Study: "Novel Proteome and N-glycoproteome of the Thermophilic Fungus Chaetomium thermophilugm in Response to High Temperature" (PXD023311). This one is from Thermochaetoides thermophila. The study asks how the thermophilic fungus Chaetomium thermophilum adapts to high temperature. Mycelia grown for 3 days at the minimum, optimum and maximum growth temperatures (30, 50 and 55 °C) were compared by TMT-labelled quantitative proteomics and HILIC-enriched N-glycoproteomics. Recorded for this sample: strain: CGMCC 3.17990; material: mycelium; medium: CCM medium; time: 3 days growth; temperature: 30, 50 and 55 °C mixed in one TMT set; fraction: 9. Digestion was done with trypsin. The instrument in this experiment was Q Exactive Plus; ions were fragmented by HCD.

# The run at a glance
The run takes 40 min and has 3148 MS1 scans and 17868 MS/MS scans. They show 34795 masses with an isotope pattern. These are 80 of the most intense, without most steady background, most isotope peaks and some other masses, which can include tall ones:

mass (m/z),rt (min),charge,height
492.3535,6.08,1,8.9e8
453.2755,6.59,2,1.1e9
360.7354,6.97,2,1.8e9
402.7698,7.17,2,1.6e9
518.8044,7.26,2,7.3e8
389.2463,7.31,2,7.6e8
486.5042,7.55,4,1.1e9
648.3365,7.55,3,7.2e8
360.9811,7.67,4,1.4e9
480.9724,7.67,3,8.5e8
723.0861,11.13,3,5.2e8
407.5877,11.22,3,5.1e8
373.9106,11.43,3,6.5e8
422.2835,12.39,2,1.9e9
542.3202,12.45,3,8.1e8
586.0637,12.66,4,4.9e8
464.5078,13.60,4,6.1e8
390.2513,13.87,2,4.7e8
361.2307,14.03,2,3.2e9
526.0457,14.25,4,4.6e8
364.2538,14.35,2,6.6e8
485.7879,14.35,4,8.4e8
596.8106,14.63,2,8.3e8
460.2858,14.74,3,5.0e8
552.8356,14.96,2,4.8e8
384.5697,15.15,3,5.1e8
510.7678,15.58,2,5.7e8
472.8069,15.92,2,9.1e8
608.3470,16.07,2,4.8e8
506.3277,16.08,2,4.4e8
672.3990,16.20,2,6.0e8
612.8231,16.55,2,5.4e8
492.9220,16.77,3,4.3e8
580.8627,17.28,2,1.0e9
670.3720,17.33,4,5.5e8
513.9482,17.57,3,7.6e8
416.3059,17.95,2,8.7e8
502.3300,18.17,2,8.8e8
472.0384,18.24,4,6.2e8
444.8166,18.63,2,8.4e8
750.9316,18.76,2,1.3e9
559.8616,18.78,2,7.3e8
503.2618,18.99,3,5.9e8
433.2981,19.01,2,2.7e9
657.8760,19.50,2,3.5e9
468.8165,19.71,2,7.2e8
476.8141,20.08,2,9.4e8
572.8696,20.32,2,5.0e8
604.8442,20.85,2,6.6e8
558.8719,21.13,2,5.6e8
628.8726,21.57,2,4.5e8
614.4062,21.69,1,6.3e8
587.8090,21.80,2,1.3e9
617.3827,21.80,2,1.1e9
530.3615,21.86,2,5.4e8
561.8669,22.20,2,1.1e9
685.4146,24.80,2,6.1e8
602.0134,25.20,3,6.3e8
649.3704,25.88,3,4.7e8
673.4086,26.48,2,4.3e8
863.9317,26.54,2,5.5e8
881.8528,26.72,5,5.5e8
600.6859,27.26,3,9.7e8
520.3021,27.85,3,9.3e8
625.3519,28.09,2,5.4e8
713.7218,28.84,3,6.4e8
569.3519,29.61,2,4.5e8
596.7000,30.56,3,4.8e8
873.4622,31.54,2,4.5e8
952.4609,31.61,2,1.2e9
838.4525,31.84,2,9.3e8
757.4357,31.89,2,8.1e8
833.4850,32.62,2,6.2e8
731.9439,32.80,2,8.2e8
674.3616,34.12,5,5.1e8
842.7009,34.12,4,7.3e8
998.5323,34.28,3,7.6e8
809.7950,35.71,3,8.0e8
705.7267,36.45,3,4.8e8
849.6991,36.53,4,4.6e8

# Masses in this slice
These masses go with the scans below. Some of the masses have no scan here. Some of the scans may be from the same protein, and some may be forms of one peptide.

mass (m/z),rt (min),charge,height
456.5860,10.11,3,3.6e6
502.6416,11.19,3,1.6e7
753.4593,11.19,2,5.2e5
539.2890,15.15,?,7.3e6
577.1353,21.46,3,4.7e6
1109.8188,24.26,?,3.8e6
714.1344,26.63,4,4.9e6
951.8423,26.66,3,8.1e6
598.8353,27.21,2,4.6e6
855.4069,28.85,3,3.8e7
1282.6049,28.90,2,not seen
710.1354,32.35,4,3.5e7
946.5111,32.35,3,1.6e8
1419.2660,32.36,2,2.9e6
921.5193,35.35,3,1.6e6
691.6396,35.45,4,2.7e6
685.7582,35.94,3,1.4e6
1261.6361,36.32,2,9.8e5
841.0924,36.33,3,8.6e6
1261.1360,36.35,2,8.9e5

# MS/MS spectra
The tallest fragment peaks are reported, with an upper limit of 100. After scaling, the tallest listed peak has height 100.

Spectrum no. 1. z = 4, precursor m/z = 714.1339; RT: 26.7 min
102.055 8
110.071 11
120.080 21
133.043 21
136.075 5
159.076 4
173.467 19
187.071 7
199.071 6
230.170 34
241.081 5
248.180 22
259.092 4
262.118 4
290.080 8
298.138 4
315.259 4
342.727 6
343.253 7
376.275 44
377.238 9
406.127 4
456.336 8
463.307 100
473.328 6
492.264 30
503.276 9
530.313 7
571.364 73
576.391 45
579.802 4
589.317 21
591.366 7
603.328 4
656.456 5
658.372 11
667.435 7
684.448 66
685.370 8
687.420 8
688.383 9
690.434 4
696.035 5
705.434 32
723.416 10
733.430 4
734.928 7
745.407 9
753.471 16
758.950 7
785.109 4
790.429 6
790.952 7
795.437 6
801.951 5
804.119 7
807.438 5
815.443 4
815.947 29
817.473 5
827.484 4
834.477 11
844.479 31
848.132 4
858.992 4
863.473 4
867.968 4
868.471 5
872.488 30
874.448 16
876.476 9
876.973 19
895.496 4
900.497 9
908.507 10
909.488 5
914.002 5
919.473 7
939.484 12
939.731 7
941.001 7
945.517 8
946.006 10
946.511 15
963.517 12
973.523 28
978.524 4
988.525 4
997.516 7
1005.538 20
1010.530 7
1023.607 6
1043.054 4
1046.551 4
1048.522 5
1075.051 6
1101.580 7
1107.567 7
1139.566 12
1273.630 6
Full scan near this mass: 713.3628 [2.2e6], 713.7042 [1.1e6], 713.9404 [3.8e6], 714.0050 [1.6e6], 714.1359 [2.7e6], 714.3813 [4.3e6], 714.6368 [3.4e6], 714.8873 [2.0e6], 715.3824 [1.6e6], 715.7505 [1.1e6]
Ranked matches:
- (tmt)-IIDIC(cam)EQGDK(tmt)LM(ox)EEELSK(tmt) | 99%
Ions assigned: immonium E (102.055), immonium C(cam) (133.043), whole tag (230.170), internal-EE-18 (241.081), internal-EE (259.092), internal-C(cam)E (290.080), a1 (315.259), b1 (343.253), y1 (376.275), internal-M(ox)EE (406.127), b2 (456.336), y2 (463.307), internal-GDK(tmt) (530.313), b3 (571.364), y3 (576.391), a4 (656.456), internal-QGDK(tmt) (658.372), b4 (684.448), y4-18 (687.420), y4 (705.434), y9-64^2+ (758.950), y9^2+ (790.952), b10-17^2+ (807.438), b10^2+ (815.947), y5 (834.477), b5 (844.479), y11-18^2+ (867.968), y11-18^2+ iso1 (868.471), b11^2+ (872.488), y11^2+ (876.973), y12^2+ (941.001), b12^2+ (946.006), b12^2+ iso1 (946.511), y6 (963.517), b6 (973.523), b13^2+ (1010.530), y7-64 (1046.551), b14^2+ (1075.051), b7 (1101.580), b15^2+ (1139.566), b9 (1273.630)

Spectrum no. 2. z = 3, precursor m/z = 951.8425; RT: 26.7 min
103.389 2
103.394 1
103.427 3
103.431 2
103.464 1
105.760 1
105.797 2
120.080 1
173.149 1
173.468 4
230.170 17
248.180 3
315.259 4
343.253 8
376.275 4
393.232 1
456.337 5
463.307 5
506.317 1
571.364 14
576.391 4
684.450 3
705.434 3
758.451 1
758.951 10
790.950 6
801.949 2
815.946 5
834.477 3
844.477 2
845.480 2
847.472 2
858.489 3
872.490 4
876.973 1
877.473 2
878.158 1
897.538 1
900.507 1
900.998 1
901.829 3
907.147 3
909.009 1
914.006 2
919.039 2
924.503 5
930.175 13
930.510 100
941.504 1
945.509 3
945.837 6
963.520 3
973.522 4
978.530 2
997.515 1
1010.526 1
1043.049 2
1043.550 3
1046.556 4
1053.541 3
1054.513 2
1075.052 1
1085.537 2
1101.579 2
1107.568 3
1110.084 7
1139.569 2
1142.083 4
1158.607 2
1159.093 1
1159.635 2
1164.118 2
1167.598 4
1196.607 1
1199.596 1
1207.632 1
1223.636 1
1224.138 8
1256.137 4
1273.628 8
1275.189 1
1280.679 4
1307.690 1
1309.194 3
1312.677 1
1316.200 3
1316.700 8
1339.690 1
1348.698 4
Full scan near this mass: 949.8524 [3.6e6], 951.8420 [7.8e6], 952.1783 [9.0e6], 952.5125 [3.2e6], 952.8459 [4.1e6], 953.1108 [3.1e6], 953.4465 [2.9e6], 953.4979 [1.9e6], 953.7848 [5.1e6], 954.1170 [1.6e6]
The same neutral mass as scan 1, in a different charge state and at about the same time. Recurring here: scan 1's y1, y2, y3, y4, y5, y6, y9^2+ and y11^2+.
Ranked matches:
- (tmt)-IIDIC(cam)EQGDK(tmt)LM(ox)EEELSK(tmt) | 99%
Ions assigned: whole tag (230.170), a1 (315.259), b1 (343.253), y1 (376.275), b2 (456.337), y2 (463.307), b3 (571.364), y3 (576.391), b4 (684.450), y4 (705.434), y9-64^2+ (758.951), y9^2+ (790.950), b10^2+ (815.946), y5 (834.477), b5 (844.477), b5 iso1 (845.480), b11^2+ (872.490), y11^2+ (876.973), y11^2+ iso1 (877.473), prec-64^3+ (930.510), y6-18 (945.509), prec-18^3+ (945.837), y6 (963.520), b6 (973.522), b13^2+ (1010.526), y7-64 (1046.556), y14-64^2+ (1053.541), b14^2+ (1075.052), y14^2+ (1085.537), b7 (1101.579), y15-64^2+ (1110.084), b15^2+ (1139.569), y15^2+ (1142.083), b8 (1158.607), y8-64 (1159.635), y16-64^2+ (1167.598), y16^2+ (1199.596), y8 (1223.636), y17-64^2+ (1224.138), y17^2+ (1256.137), b9 (1273.628)

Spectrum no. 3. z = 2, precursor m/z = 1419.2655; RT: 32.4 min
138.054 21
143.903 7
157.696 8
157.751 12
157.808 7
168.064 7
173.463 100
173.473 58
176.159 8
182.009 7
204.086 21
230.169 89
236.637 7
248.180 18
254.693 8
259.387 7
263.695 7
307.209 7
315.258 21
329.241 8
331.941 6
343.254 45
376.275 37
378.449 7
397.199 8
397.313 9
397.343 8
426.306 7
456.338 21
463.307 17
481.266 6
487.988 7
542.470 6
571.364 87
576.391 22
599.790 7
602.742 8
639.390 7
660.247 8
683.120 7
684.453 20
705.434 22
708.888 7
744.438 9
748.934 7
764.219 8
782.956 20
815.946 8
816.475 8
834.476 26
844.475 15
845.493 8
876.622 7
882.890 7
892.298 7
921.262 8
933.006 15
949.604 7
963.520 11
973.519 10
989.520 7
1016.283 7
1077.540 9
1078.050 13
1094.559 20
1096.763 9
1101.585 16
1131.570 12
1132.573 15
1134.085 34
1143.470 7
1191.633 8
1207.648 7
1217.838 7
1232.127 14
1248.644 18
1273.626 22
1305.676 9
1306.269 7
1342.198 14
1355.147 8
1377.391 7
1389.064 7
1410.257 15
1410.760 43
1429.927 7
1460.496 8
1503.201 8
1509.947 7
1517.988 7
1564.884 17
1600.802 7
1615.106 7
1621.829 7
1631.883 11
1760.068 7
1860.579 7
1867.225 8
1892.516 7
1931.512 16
Against scan 2, the neutral mass is about 15.99 Da lighter. Shared peaks include that scan's b9, b10^2+, y1, y2, y3, y4, y5 and y6. Shifted by that mass, divided by the ion's charge: that scan's b15^2+ to 1131.570, y8 to 1207.648, y9^2+ to 782.956, y14^2+ to 1077.540, y15^2+ to 1134.085.
Ranked matches:
- (tmt)-IIDIC(cam)EQGDK(tmt)LMEEELSK(tmt) | 99%
Ions assigned: whole tag (230.169), a1 (315.258), b1 (343.254), y1 (376.275), b2 (456.338), y2 (463.307), b3 (571.364), y3 (576.391), b4 (684.453), y4 (705.434), y9^2+ (782.956), b10^2+ (815.946), y5 (834.476), b5 (844.475), y12^2+ (933.006), y6 (963.520), b6 (973.519), y14^2+ (1077.540), y14^2+ iso1 (1078.050), y7 (1094.559), b7 (1101.585), b15^2+ (1131.570), y15^2+ (1134.085), y8 (1207.648), b9 (1273.626), prec-18^2+ (1410.257), prec-17^2+ (1410.760)

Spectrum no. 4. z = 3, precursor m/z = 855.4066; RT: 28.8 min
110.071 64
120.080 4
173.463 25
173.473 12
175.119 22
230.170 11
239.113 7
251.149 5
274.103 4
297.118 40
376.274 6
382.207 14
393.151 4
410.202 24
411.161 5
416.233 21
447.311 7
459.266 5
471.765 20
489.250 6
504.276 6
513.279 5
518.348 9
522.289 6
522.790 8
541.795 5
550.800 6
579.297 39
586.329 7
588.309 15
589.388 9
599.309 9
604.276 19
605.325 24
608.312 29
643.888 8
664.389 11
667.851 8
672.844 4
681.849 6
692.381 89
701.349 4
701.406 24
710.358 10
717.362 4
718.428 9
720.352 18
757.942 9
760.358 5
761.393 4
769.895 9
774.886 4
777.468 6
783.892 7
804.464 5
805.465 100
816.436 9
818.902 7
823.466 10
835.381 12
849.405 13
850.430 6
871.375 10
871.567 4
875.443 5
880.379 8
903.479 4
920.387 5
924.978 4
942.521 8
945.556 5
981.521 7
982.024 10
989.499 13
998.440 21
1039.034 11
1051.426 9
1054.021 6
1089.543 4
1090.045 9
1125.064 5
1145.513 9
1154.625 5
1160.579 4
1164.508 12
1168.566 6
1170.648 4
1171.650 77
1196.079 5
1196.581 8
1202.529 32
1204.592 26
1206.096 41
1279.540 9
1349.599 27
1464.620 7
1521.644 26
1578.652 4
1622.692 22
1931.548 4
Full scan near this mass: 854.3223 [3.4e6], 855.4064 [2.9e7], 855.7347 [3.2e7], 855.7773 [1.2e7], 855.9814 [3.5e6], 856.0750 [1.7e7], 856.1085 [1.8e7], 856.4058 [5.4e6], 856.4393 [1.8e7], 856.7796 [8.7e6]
Ranked matches:
- (tmt)-ADYIIHTGDFGFYDDTSLER | 99%
Ions assigned: immonium H (110.071), immonium F (120.080), y1 (175.119), whole tag (230.170), internal-HT (239.113), internal-IH (251.149), internal-TGD (274.103), internal-HTGD (411.161), b2 (416.233), b6^2+ (471.765), y4 (504.276), b7-18^2+ (513.279), b7^2+ (522.289), b7^2+ iso1 (522.790), b8-18^2+ (541.795), b8^2+ (550.800), b3 (579.297), b9-18^2+ (599.309), y5 (605.325), b9^2+ (608.312), a4 (664.389), b10-18^2+ (672.844), b10^2+ (681.849), b4 (692.381), b11-18^2+ (701.349), b11^2+ (710.358), y6 (720.352), b12-18^2+ (774.886), a5 (777.468), b12^2+ (783.892), b5 (805.465), y7 (835.381), prec-18^3+ (849.405), y15-18^2+ (871.375), y15^2+ (880.379), b6 (942.521), y8 (998.440), y9 (1145.513), y10 (1202.529), y11 (1349.599), y12 (1464.620), y13 (1521.644), y14 (1622.692)
Apparently also in the isolation window: (tmt)-GSDDLVIK(tmt)DIMC(cam)GDEAAAAR, 3+, precursor 855.78. Ions: y5 (459.266), b3 (489.250), y6 (588.309), b4 (604.276), b5 (717.362), y8 (760.358), y9 (920.387), y10 (1051.426), y11 (1164.508), y12 (1279.540)

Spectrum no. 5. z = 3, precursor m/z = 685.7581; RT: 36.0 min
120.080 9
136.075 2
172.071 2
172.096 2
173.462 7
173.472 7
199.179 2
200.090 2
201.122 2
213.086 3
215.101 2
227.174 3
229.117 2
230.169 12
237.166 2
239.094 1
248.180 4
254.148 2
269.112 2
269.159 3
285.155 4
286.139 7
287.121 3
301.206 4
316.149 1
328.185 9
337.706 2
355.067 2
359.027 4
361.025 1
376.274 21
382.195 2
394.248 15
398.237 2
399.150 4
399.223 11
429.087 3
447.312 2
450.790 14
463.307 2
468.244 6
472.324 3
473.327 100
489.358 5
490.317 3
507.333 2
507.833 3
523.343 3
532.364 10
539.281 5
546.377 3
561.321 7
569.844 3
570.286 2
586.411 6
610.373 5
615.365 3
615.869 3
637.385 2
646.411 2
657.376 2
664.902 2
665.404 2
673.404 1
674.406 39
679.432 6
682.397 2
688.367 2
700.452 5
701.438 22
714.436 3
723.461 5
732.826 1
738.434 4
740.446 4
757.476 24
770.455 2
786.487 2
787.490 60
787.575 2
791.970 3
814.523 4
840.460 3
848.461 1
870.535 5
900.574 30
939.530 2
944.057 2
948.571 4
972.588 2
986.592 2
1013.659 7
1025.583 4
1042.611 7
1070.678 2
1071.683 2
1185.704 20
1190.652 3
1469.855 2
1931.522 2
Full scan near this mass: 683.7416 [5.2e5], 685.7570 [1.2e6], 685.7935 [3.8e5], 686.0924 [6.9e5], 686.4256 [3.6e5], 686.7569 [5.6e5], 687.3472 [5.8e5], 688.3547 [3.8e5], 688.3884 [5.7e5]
Ranked matches:
- (tmt)-APYLILLGDIGNIPK(tmt) | 99%
Ions assigned: immonium Y (136.075), internal-GN (172.071), internal-LI-28 (199.179), internal-DI-28 (201.122), internal-LI (227.174), internal-DI (229.117), whole tag (230.169), y2^2+ (237.166), internal-IGN (285.155), internal-LGD (286.139), b1 (301.206), y1 (376.274), internal-IGNI (398.237), internal-LLGD (399.223), y2 (473.327), b3 (561.321), y3 (586.411), a4 (646.411), b4 (674.406), y4 (700.452), y5-17 (740.446), y5 (757.476), b5 (787.490), b6 (900.574), b7 (1013.659), y8-17 (1025.583), y8 (1042.611), b8 (1070.678), b9 (1185.704), b12 (1469.855)

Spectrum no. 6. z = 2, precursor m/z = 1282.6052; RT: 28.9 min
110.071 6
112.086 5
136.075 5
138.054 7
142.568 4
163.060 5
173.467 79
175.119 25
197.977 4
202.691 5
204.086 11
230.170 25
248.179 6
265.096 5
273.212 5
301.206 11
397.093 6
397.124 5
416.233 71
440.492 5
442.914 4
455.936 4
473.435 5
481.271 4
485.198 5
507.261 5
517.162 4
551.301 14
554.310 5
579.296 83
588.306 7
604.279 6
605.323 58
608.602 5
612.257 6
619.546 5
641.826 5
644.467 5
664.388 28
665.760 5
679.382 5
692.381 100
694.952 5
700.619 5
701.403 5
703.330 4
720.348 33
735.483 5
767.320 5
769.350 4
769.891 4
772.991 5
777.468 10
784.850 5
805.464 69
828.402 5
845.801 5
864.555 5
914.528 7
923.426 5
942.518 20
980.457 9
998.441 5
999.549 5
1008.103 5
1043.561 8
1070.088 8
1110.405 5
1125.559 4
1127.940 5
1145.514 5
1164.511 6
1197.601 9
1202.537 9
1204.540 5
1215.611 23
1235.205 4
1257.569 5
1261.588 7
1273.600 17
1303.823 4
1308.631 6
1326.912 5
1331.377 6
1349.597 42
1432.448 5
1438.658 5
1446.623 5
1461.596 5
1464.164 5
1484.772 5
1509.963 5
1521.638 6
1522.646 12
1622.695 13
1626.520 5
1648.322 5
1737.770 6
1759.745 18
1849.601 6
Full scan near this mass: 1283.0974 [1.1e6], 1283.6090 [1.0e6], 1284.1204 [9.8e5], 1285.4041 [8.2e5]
The same neutral mass as scan 4, in a different charge state and at about the same time. The peaks in common include scan 4's y5, y6, y8, y9, y10, y11, y13 and y14.
Ranked matches:
- (tmt)-ADYIIHTGDFGFYDDTSLER | 99%
Ions assigned: immonium H (110.071), immonium R-17 (112.086), immonium Y (136.075), y1 (175.119), whole tag (230.170), a1 (273.212), b1 (301.206), b2 (416.233), a3 (551.301), b3 (579.296), y5 (605.323), a4 (664.388), b4 (692.381), y6-17 (703.330), y6 (720.348), a5 (777.468), b5 (805.464), a6 (914.528), b6 (942.518), b15^2+ (980.457), y8 (998.441), b7 (1043.561), y9 (1145.514), b9-18 (1197.601), y10 (1202.537), b9 (1215.611), prec-18^2+ (1273.600), y11 (1349.597), y12-18 (1446.623), y13 (1521.638), y14 (1622.695), y15 (1759.745)

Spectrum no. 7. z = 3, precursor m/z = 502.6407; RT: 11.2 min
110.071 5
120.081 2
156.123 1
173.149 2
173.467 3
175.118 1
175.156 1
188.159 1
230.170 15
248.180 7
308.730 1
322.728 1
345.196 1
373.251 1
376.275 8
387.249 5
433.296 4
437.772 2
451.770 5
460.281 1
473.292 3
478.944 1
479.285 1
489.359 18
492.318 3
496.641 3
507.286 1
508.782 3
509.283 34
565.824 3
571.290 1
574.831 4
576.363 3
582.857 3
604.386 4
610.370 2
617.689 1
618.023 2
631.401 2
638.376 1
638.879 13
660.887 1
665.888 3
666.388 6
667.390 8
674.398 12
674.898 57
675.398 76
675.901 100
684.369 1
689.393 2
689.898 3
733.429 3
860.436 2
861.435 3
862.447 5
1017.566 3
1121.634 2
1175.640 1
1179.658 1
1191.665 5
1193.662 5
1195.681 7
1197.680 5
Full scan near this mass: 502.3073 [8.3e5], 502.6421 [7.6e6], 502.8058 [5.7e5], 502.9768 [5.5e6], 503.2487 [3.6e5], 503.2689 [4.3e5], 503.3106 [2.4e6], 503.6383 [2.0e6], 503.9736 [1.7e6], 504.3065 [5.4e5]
Ranked matches:
- (tmt)-GK(tmt)EEDIK(tmt) | 99%
Ions assigned: whole tag (230.170), b2^2+ (322.728), y1 (376.275), b3^2+ (387.249), b4^2+ (451.770), y2 (489.359), prec-18^3+ (496.641), b5^2+ (509.283), b6^2+ (565.824), y3 (604.386), y6^2+ (610.370), y4 (733.429), b5 (1017.566)

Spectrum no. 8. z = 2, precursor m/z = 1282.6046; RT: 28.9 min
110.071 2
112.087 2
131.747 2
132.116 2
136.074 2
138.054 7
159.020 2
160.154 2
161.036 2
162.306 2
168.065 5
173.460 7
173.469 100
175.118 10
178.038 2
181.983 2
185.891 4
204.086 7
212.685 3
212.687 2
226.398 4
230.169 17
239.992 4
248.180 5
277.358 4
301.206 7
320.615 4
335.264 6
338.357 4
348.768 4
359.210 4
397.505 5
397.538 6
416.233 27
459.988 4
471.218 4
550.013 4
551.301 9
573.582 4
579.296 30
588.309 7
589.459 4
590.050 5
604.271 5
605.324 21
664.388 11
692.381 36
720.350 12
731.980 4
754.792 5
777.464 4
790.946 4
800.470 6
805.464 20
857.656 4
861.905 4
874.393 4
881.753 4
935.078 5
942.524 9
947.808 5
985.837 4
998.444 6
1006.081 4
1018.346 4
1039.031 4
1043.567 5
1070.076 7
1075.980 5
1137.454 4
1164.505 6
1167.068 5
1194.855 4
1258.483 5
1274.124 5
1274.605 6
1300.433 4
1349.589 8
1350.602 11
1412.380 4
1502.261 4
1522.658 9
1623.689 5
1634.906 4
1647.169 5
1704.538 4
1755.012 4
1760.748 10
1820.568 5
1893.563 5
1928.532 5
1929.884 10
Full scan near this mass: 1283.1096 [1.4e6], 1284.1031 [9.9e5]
The same precursor as scan 6 and at about the same time. Recurring here: scan 6's b5, b6, b7, y1, y5, y6, y8 and y11.
Ranked matches:
- (tmt)-ADYIIHTGDFGFYDDTSLER | 99%
Ions assigned: immonium H (110.071), immonium R-17 (112.087), immonium Y (136.074), y1 (175.118), whole tag (230.169), b1 (301.206), b2 (416.233), a3 (551.301), b3 (579.296), y5 (605.324), a4 (664.388), b4 (692.381), y6 (720.350), a5 (777.464), b5 (805.464), b6 (942.524), y8 (998.444), b7 (1043.567), y11 (1349.589), y11 iso1 (1350.602)

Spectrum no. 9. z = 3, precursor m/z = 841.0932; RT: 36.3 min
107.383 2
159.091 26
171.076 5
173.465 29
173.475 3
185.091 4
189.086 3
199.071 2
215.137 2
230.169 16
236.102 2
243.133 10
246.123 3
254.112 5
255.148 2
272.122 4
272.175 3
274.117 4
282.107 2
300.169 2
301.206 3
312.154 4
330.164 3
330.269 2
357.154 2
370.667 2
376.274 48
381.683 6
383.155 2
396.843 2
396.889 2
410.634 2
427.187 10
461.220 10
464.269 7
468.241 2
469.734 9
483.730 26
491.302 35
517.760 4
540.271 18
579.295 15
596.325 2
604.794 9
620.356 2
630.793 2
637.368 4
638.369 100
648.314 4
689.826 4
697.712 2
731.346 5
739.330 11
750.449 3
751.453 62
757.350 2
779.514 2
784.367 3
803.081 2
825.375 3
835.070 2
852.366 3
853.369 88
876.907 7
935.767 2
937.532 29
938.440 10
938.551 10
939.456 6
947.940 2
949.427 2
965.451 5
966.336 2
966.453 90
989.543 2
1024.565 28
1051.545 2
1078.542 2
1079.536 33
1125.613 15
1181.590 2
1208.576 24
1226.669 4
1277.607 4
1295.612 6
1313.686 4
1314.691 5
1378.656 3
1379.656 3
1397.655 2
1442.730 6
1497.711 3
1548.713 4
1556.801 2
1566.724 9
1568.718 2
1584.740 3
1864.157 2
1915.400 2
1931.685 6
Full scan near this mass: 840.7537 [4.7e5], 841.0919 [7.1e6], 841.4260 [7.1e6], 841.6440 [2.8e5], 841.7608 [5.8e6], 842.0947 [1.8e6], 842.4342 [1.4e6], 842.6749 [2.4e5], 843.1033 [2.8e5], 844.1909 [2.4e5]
Ranked matches:
- (tmt)-AYDC(cam)NIIESTTSWLFDK(tmt) | 99%
Ions assigned: immonium W (159.091), internal-ST-18 (171.076), internal-ST (189.086), internal-IE-28 (215.137), whole tag (230.169), internal-IE (243.133), internal-SW-28 (246.123), internal-WL-28 (272.175), internal-SW (274.117), internal-WL (300.169), b1 (301.206), internal-IES-18 (312.154), internal-IES (330.164), y1 (376.274), b2 (464.269), y2 (491.302), b3 (579.295), y3-18 (620.356), y3 (638.369), b4 (739.330), y4 (751.453), a5 (825.375), b5 (853.369), y5 (937.532), b6-17 (949.427), b6 (966.453), y6 (1024.565), a7 (1051.545), b7 (1079.536), y7 (1125.613), b8 (1208.576), y8 (1226.669), b9-18 (1277.607), b9 (1295.612), y9 (1313.686), y9 iso1 (1314.691), b10-18 (1378.656), b10-18 iso1 (1379.656), y10 (1442.730), b11 (1497.711), b12-18 (1566.724), b12 (1584.740)

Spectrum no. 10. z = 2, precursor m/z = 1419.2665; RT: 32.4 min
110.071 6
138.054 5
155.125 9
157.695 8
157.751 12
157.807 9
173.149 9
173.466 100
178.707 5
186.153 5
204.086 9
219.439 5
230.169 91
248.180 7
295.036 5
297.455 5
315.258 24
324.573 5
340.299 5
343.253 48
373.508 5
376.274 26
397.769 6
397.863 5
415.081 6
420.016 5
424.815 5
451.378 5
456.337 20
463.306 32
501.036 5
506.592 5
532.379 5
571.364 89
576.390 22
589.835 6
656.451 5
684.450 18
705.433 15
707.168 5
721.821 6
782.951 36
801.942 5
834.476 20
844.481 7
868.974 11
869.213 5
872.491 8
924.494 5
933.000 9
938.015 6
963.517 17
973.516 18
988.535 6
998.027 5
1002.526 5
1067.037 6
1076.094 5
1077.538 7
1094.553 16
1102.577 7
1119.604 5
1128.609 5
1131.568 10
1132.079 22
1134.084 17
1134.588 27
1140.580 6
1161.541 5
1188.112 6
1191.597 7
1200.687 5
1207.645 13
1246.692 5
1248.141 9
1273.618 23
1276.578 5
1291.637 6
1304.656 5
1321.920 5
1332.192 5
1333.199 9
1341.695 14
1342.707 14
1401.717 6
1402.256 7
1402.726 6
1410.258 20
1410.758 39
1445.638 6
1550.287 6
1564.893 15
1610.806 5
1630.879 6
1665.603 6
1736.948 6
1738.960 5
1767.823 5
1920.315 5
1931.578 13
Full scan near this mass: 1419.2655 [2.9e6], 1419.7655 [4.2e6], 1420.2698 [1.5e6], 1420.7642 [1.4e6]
The same precursor as scan 3 and at about the same time. Recurring here: scan 3's y5, y6, y7, y8, y9^2+, y12^2+, y14^2+ and y15^2+.
Ranked matches:
- (tmt)-IIDIC(cam)EQGDK(tmt)LMEEELSK(tmt) | 99%
Ions assigned: whole tag (230.169), a1 (315.258), b1 (343.253), y1 (376.274), b2 (456.337), y2 (463.306), b3 (571.364), y3 (576.390), a4 (656.451), b4 (684.450), y4 (705.433), y9^2+ (782.951), y5 (834.476), b5 (844.481), y11^2+ (868.974), b11^2+ (872.491), y12-17^2+ (924.494), y12^2+ (933.000), b12^2+ (938.015), y6 (963.517), b6 (973.516), y13-18^2+ (988.535), b13^2+ (1002.526), b14^2+ (1067.037), y14^2+ (1077.538), y7 (1094.553), b15^2+ (1131.568), b15^2+ iso1 (1132.079), y15^2+ (1134.084), y15^2+ iso1 (1134.588), b8-18 (1140.580), b16^2+ (1188.112), y16^2+ (1191.597), y8 (1207.645), y17^2+ (1248.141), b9 (1273.618), prec-18^2+ (1410.258), prec-17^2+ (1410.758), y9 (1564.893), b10 (1630.879), y11 (1736.948)

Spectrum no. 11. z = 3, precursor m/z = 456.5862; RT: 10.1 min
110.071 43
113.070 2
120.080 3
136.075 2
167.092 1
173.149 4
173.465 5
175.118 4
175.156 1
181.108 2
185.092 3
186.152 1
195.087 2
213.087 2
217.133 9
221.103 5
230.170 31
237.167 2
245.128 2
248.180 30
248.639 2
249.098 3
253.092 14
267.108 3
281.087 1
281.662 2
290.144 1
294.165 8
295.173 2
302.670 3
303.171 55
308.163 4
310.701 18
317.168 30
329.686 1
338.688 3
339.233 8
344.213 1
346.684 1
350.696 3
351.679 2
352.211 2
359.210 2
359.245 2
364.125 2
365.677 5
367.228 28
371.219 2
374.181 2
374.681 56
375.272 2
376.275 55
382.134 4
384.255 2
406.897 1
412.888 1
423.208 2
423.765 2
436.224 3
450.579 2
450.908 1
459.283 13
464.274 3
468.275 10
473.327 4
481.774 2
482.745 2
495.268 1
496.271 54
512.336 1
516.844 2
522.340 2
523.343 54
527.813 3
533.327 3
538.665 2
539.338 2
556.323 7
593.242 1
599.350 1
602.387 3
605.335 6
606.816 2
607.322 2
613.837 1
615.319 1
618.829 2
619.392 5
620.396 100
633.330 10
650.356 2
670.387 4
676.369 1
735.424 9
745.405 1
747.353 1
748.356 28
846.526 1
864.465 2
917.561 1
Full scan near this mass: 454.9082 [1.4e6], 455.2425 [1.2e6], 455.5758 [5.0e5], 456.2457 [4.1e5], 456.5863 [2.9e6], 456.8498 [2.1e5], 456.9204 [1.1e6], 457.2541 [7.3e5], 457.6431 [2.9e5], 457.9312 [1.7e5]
Ranked matches:
- (tmt)-HEHDPFK(tmt) | 98%
Ions assigned: immonium H (110.071), immonium F (120.080), internal-DP-28 (185.092), internal-DP (213.087), internal-PF-28 (217.133), whole tag (230.170), internal-PF (245.128), b2^2+ (248.639), internal-EH-18 (249.098), internal-HD (253.092), internal-EH (267.108), b3-18^2+ (308.163), y3^2+ (310.701), b3^2+ (317.168), a1 (339.233), y4-18^2+ (359.210), y1-17 (359.245), internal-EHD-18 (364.125), b4-18^2+ (365.677), b1 (367.228), b4^2+ (374.681), y1 (376.275), internal-EHD (382.134), b5^2+ (423.208), prec-18^3+ (450.579), prec-17^3+ (450.908), a2 (468.275), b2 (496.271), y2 (523.343), y3-18 (602.387), a3 (605.335), b3-18 (615.319), y3 (620.396), b3 (633.330), y4 (735.424), b4 (748.356)

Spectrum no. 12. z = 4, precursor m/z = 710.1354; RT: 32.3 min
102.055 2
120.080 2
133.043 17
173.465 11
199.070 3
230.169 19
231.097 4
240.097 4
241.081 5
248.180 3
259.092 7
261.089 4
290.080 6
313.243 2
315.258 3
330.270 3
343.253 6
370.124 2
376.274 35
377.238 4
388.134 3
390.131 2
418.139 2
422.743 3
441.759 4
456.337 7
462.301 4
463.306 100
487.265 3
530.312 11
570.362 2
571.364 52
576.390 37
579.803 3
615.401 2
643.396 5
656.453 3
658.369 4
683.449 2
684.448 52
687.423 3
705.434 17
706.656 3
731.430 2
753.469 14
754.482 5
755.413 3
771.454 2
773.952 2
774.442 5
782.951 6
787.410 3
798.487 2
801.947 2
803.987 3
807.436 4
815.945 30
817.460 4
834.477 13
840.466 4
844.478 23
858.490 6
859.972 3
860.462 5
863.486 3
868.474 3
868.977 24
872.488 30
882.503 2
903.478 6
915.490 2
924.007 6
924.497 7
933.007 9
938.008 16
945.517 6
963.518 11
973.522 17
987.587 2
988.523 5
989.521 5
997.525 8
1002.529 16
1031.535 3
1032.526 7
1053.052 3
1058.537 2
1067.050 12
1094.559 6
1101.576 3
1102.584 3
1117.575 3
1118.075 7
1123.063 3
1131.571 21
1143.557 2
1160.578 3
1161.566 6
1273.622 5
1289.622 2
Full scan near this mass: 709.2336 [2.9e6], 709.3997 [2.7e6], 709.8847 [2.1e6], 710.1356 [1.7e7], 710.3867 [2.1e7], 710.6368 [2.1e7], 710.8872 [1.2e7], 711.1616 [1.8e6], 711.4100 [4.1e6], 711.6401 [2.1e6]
The same neutral mass as scan 3, at another charge and at about the same time. Recurring here: scan 3's y2, y3, y4, y5, y6, y7, y9^2+ and y12^2+.
Ranked matches:
- (tmt)-IIDIC(cam)EQGDK(tmt)LMEEELSK(tmt) | 99%
Ions assigned: immonium E (102.055), immonium C(cam) (133.043), whole tag (230.169), internal-EE-28 (231.097), internal-EE-18 (241.081), internal-EE (259.092), internal-ME (261.089), internal-C(cam)E (290.080), a1 (315.258), b1 (343.253), internal-EEE-18 (370.124), y1 (376.274), internal-EEE (388.134), internal-MEE (390.131), internal-C(cam)EQ (418.139), b2 (456.337), y2 (463.306), internal-GDK(tmt) (530.312), b3 (571.364), y3 (576.390), internal-GDK(tmt)L (643.396), a4 (656.453), internal-QGDK(tmt) (658.369), b4 (684.448), y4-18 (687.423), y4 (705.434), internal-K(tmt)LME (731.430), y9-18^2+ (773.952), y9-17^2+ (774.442), y9^2+ (782.951), b10-17^2+ (807.436), b10^2+ (815.945), y5 (834.477), y10^2+ (840.466), b5 (844.478), y11-18^2+ (859.972), y11-17^2+ (860.462), b11-18^2+ (863.486), y11^2+ (868.977), b11^2+ (872.488), y12-18^2+ (924.007), y12-17^2+ (924.497), y12^2+ (933.007), b12^2+ (938.008), y6 (963.518), b6 (973.522), y13-18^2+ (988.523), y13^2+ (997.525), b13^2+ (1002.529), b14-17^2+ (1058.537), b14^2+ (1067.050), y7 (1094.559), b7 (1101.576), b7 iso1 (1102.584), b15-17^2+ (1123.063), b15^2+ (1131.571), b9 (1273.622)

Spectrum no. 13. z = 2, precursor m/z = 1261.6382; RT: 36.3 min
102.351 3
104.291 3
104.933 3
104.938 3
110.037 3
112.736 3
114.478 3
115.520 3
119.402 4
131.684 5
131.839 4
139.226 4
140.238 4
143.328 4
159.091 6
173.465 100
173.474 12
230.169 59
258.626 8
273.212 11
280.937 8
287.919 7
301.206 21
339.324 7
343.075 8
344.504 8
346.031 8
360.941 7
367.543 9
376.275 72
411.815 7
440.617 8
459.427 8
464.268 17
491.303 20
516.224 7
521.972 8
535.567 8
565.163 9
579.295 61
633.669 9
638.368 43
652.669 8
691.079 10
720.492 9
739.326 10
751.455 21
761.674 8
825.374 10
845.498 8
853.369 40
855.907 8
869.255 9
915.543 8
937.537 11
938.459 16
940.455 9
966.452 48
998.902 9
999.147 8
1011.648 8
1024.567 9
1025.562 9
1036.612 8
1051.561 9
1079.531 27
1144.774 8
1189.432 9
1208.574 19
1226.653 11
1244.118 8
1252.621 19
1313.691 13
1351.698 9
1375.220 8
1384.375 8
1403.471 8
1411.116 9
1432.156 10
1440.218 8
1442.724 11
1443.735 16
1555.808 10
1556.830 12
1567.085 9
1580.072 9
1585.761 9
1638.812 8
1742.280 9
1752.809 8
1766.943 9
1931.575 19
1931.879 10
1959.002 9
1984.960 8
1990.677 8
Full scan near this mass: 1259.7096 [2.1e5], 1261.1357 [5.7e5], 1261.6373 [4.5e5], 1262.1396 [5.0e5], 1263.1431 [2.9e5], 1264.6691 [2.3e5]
Ranked matches:
- (tmt)-AYDC(cam)NIIESTTSWLFDK(tmt) selected as M+1 | 99%
Ions assigned: immonium W (159.091), whole tag (230.169), a1 (273.212), b1 (301.206), y1 (376.275), b2 (464.268), y2 (491.303), b3 (579.295), y3 (638.368), b4 (739.326), y4 (751.455), a5 (825.374), b5 (853.369), y5 (937.537), a6 (938.459), b6 (966.452), y6 (1024.567), y6 iso1 (1025.562), b7 (1079.531), b8 (1208.574), y8 (1226.653), prec-17^2+ (1252.621), y9 (1313.691), y10 (1442.724), y10 iso1 (1443.735), y11 (1555.808), b13-18 (1752.809)

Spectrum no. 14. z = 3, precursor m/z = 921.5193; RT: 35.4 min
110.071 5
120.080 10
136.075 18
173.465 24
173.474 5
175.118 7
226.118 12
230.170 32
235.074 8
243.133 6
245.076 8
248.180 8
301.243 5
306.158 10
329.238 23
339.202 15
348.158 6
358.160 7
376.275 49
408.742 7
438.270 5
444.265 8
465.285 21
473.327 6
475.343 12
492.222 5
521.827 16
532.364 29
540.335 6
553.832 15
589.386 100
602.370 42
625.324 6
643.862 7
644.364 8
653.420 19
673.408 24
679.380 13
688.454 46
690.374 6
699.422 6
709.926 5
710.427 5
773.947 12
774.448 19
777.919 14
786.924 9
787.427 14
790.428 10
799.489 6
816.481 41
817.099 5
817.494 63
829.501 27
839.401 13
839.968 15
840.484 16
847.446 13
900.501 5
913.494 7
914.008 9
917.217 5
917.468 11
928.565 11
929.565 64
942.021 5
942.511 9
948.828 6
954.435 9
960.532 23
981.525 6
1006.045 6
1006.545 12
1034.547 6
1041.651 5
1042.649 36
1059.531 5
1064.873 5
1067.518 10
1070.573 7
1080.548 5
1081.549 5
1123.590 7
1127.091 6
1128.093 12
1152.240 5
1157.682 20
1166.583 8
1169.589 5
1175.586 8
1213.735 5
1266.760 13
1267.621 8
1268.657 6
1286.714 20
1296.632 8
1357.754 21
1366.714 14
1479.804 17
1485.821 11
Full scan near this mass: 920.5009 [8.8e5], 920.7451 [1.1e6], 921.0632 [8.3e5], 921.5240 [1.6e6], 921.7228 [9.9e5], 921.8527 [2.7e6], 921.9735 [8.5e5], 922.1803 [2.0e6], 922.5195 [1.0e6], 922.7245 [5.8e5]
Ranked matches:
- (tmt)-VPNLYIIDEAQSM(ox)LLEVGGVK(tmt) | 99%
Ions assigned: immonium Y (136.075), whole tag (230.170), internal-SM(ox) (235.074), internal-LE (243.133), internal-DE (245.076), a1 (301.243), b1 (329.238), internal-SM(ox)L (348.158), internal-IDE (358.160), y1 (376.275), y2 (475.343), y3 (532.364), b3 (540.335), y4 (589.386), b4 (653.420), y5 (688.454), y6-18 (799.489), b5 (816.481), y6 (817.494), b6 (929.565), b7 (1042.649), b8 (1157.682), y10-64 (1213.735), b9 (1286.714), b10 (1357.754), b11 (1485.821)

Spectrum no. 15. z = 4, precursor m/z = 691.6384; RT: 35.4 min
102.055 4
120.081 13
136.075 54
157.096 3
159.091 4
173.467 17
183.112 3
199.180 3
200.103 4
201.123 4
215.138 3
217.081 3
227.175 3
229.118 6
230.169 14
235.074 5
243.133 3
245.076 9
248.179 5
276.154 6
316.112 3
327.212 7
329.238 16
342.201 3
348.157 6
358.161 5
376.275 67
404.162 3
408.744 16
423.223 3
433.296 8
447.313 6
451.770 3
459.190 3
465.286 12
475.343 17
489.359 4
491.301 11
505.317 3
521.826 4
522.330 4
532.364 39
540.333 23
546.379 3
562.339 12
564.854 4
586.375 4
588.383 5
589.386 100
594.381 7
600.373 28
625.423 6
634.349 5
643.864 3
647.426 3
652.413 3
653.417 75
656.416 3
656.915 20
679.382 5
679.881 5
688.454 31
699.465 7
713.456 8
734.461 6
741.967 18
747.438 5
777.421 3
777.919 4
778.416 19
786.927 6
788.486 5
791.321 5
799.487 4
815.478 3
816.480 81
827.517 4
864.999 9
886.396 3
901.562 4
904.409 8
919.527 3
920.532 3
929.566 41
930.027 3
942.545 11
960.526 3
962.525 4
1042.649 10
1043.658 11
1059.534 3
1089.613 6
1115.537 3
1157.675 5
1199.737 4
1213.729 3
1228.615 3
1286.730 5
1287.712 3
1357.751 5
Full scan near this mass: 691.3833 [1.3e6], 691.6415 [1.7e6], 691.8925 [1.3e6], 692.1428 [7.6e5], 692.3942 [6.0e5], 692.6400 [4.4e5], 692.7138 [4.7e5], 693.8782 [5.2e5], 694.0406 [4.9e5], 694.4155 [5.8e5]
Ranked matches:
- (tmt)-VPNLYIIDEAQSM(ox)LLEVGGVK(tmt) selected as M+1 | 99%
Ions assigned: immonium E (102.055), immonium Y (136.075), internal-VG (157.096), internal-II-28 (199.180), internal-AQ (200.103), internal-ID-28 (201.123), internal-LE-28 (215.138), internal-DE-28 (217.081), internal-II (227.175), internal-ID (229.118), whole tag (230.169), internal-SM(ox) (235.074), internal-LE (243.133), internal-DE (245.076), internal-DEA (316.112), b1 (329.238), internal-IID (342.201), internal-SM(ox)L (348.157), internal-IDE (358.161), y1 (376.275), y2 (475.343), y3 (532.364), b3 (540.333), y4 (589.386), a4 (625.423), b4 (653.417), y5 (688.454), a5 (788.486), y6-18 (799.487), b5 (816.480), b6 (929.566), b7 (1042.649), y8 (1043.658), b8 (1157.675), y10-64 (1213.729), b10 (1357.751)

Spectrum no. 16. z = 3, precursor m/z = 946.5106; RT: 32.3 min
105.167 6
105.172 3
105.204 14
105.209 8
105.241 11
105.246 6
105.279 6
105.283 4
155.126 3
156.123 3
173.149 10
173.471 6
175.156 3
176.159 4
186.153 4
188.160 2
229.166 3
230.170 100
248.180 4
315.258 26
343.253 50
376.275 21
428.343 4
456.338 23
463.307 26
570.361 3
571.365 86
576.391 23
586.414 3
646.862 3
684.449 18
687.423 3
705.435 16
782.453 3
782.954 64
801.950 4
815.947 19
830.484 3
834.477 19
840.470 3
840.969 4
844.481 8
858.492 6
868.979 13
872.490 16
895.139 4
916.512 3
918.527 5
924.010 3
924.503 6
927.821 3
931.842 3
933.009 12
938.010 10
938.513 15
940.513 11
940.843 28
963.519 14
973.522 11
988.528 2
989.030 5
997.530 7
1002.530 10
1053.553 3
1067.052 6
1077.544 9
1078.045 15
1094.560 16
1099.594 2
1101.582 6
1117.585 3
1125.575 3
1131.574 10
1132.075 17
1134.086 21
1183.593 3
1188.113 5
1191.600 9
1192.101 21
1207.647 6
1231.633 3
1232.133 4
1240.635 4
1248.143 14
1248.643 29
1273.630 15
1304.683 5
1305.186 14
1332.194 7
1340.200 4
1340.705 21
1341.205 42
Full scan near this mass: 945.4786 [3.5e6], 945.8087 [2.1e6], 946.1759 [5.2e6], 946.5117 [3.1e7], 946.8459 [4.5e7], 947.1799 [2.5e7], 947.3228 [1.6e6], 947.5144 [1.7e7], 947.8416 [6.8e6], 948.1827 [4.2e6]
Same neutral mass as scan 12, in a different charge state and at about the same time. The peaks in common include scan 12's y5, y6, y7, y9^2+, y10^2+, y11^2+, y12^2+ and y13^2+.
Ranked matches:
- (tmt)-IIDIC(cam)EQGDK(tmt)LMEEELSK(tmt) | 99%
Ions assigned: whole tag (230.170), a1 (315.258), b1 (343.253), y1 (376.275), a2 (428.343), b2 (456.338), y2 (463.307), b3 (571.365), y3 (576.391), b4 (684.449), y4-18 (687.423), y4 (705.435), y9^2+ (782.954), b10^2+ (815.947), y5 (834.477), y10^2+ (840.470), y10^2+ iso1 (840.969), b5 (844.481), y11^2+ (868.979), b11^2+ (872.490), y12-18^2+ (924.010), y12-17^2+ (924.503), y12^2+ (933.009), b12^2+ (938.010), b12^2+ iso1 (938.513), prec-18^3+ (940.513), prec-17^3+ (940.843), y6 (963.519), b6 (973.522), y13-18^2+ (988.528), y13-18^2+ iso1 (989.030), y13^2+ (997.530), b13^2+ (1002.530), b14^2+ (1067.052), y14^2+ (1077.544), y14^2+ iso1 (1078.045), y7 (1094.560), b7 (1101.582), y15-17^2+ (1125.575), b15^2+ (1131.574), b15^2+ iso1 (1132.075), y15^2+ (1134.086), b16^2+ (1188.113), y16^2+ (1191.600), y16^2+ iso1 (1192.101), y8 (1207.647), b17^2+ (1231.633), b17^2+ iso1 (1232.133), y17^2+ (1248.143), y17^2+ iso1 (1248.643), b9 (1273.630)

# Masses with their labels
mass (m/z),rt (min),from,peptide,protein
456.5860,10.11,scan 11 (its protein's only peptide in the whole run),(tmt)-HEHDPFK(tmt),Uncharacterized protein (G0S549) (rests on one peptide)
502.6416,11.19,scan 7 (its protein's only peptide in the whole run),(tmt)-GK(tmt)EEDIK(tmt),N-terminal acetyltransferase-like protein (G0S4M4) (rests on one peptide)
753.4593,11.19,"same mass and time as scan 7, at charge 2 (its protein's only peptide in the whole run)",(tmt)-GK(tmt)EEDIK(tmt),N-terminal acetyltransferase-like protein (G0S4M4) (rests on one peptide)
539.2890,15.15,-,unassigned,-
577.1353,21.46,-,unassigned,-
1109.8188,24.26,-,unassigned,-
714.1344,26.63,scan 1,(tmt)-IIDIC(cam)EQGDK(tmt)LM(ox)EEELSK(tmt),Putative curved DNA-binding protein (G0S4S7)
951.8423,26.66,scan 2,(tmt)-IIDIC(cam)EQGDK(tmt)LM(ox)EEELSK(tmt),Putative curved DNA-binding protein (G0S4S7)
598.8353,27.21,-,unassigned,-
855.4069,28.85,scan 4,(tmt)-ADYIIHTGDFGFYDDTSLER,DUF2433 domain-containing protein (G0S8V0)
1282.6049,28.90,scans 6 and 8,(tmt)-ADYIIHTGDFGFYDDTSLER,DUF2433 domain-containing protein (G0S8V0)
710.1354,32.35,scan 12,(tmt)-IIDIC(cam)EQGDK(tmt)LMEEELSK(tmt),Putative curved DNA-binding protein (G0S4S7)
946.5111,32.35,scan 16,(tmt)-IIDIC(cam)EQGDK(tmt)LMEEELSK(tmt),Putative curved DNA-binding protein (G0S4S7)
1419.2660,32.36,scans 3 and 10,(tmt)-IIDIC(cam)EQGDK(tmt)LMEEELSK(tmt),Putative curved DNA-binding protein (G0S4S7)
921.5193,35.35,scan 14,(tmt)-VPNLYIIDEAQSM(ox)LLEVGGVK(tmt),DUF2433 domain-containing protein (G0S8V0)
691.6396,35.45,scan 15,(tmt)-VPNLYIIDEAQSM(ox)LLEVGGVK(tmt) selected as M+1,DUF2433 domain-containing protein (G0S8V0)
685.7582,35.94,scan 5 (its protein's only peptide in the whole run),(tmt)-APYLILLGDIGNIPK(tmt),Calcineurin-like phosphoesterase domain-containing protein (G0SGE4) (rests on one peptide)
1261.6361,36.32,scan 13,(tmt)-AYDC(cam)NIIESTTSWLFDK(tmt) selected as M+1,Putative curved DNA-binding protein (G0S4S7)
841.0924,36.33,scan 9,(tmt)-AYDC(cam)NIIESTTSWLFDK(tmt),Putative curved DNA-binding protein (G0S4S7)
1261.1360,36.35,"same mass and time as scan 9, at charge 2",(tmt)-AYDC(cam)NIIESTTSWLFDK(tmt),Putative curved DNA-binding protein (G0S4S7)

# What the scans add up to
- Scans 1, 2, 3, 9, 10, 12, 13 and 16: 2 peptides of Putative curved DNA-binding protein (CTHT_0023380, G0S4S7, Chaetomium thermophilum). These scans cover residues 45-62 and 198-214 of its 415 residues.
- Scans 4, 6, 8, 14 and 15: 2 peptides of DUF2433 domain-containing protein (CTHT_0043510, G0S8V0, Chaetomium thermophilum). These scans cover residues 167-186 and 269-289 of its 803 residues.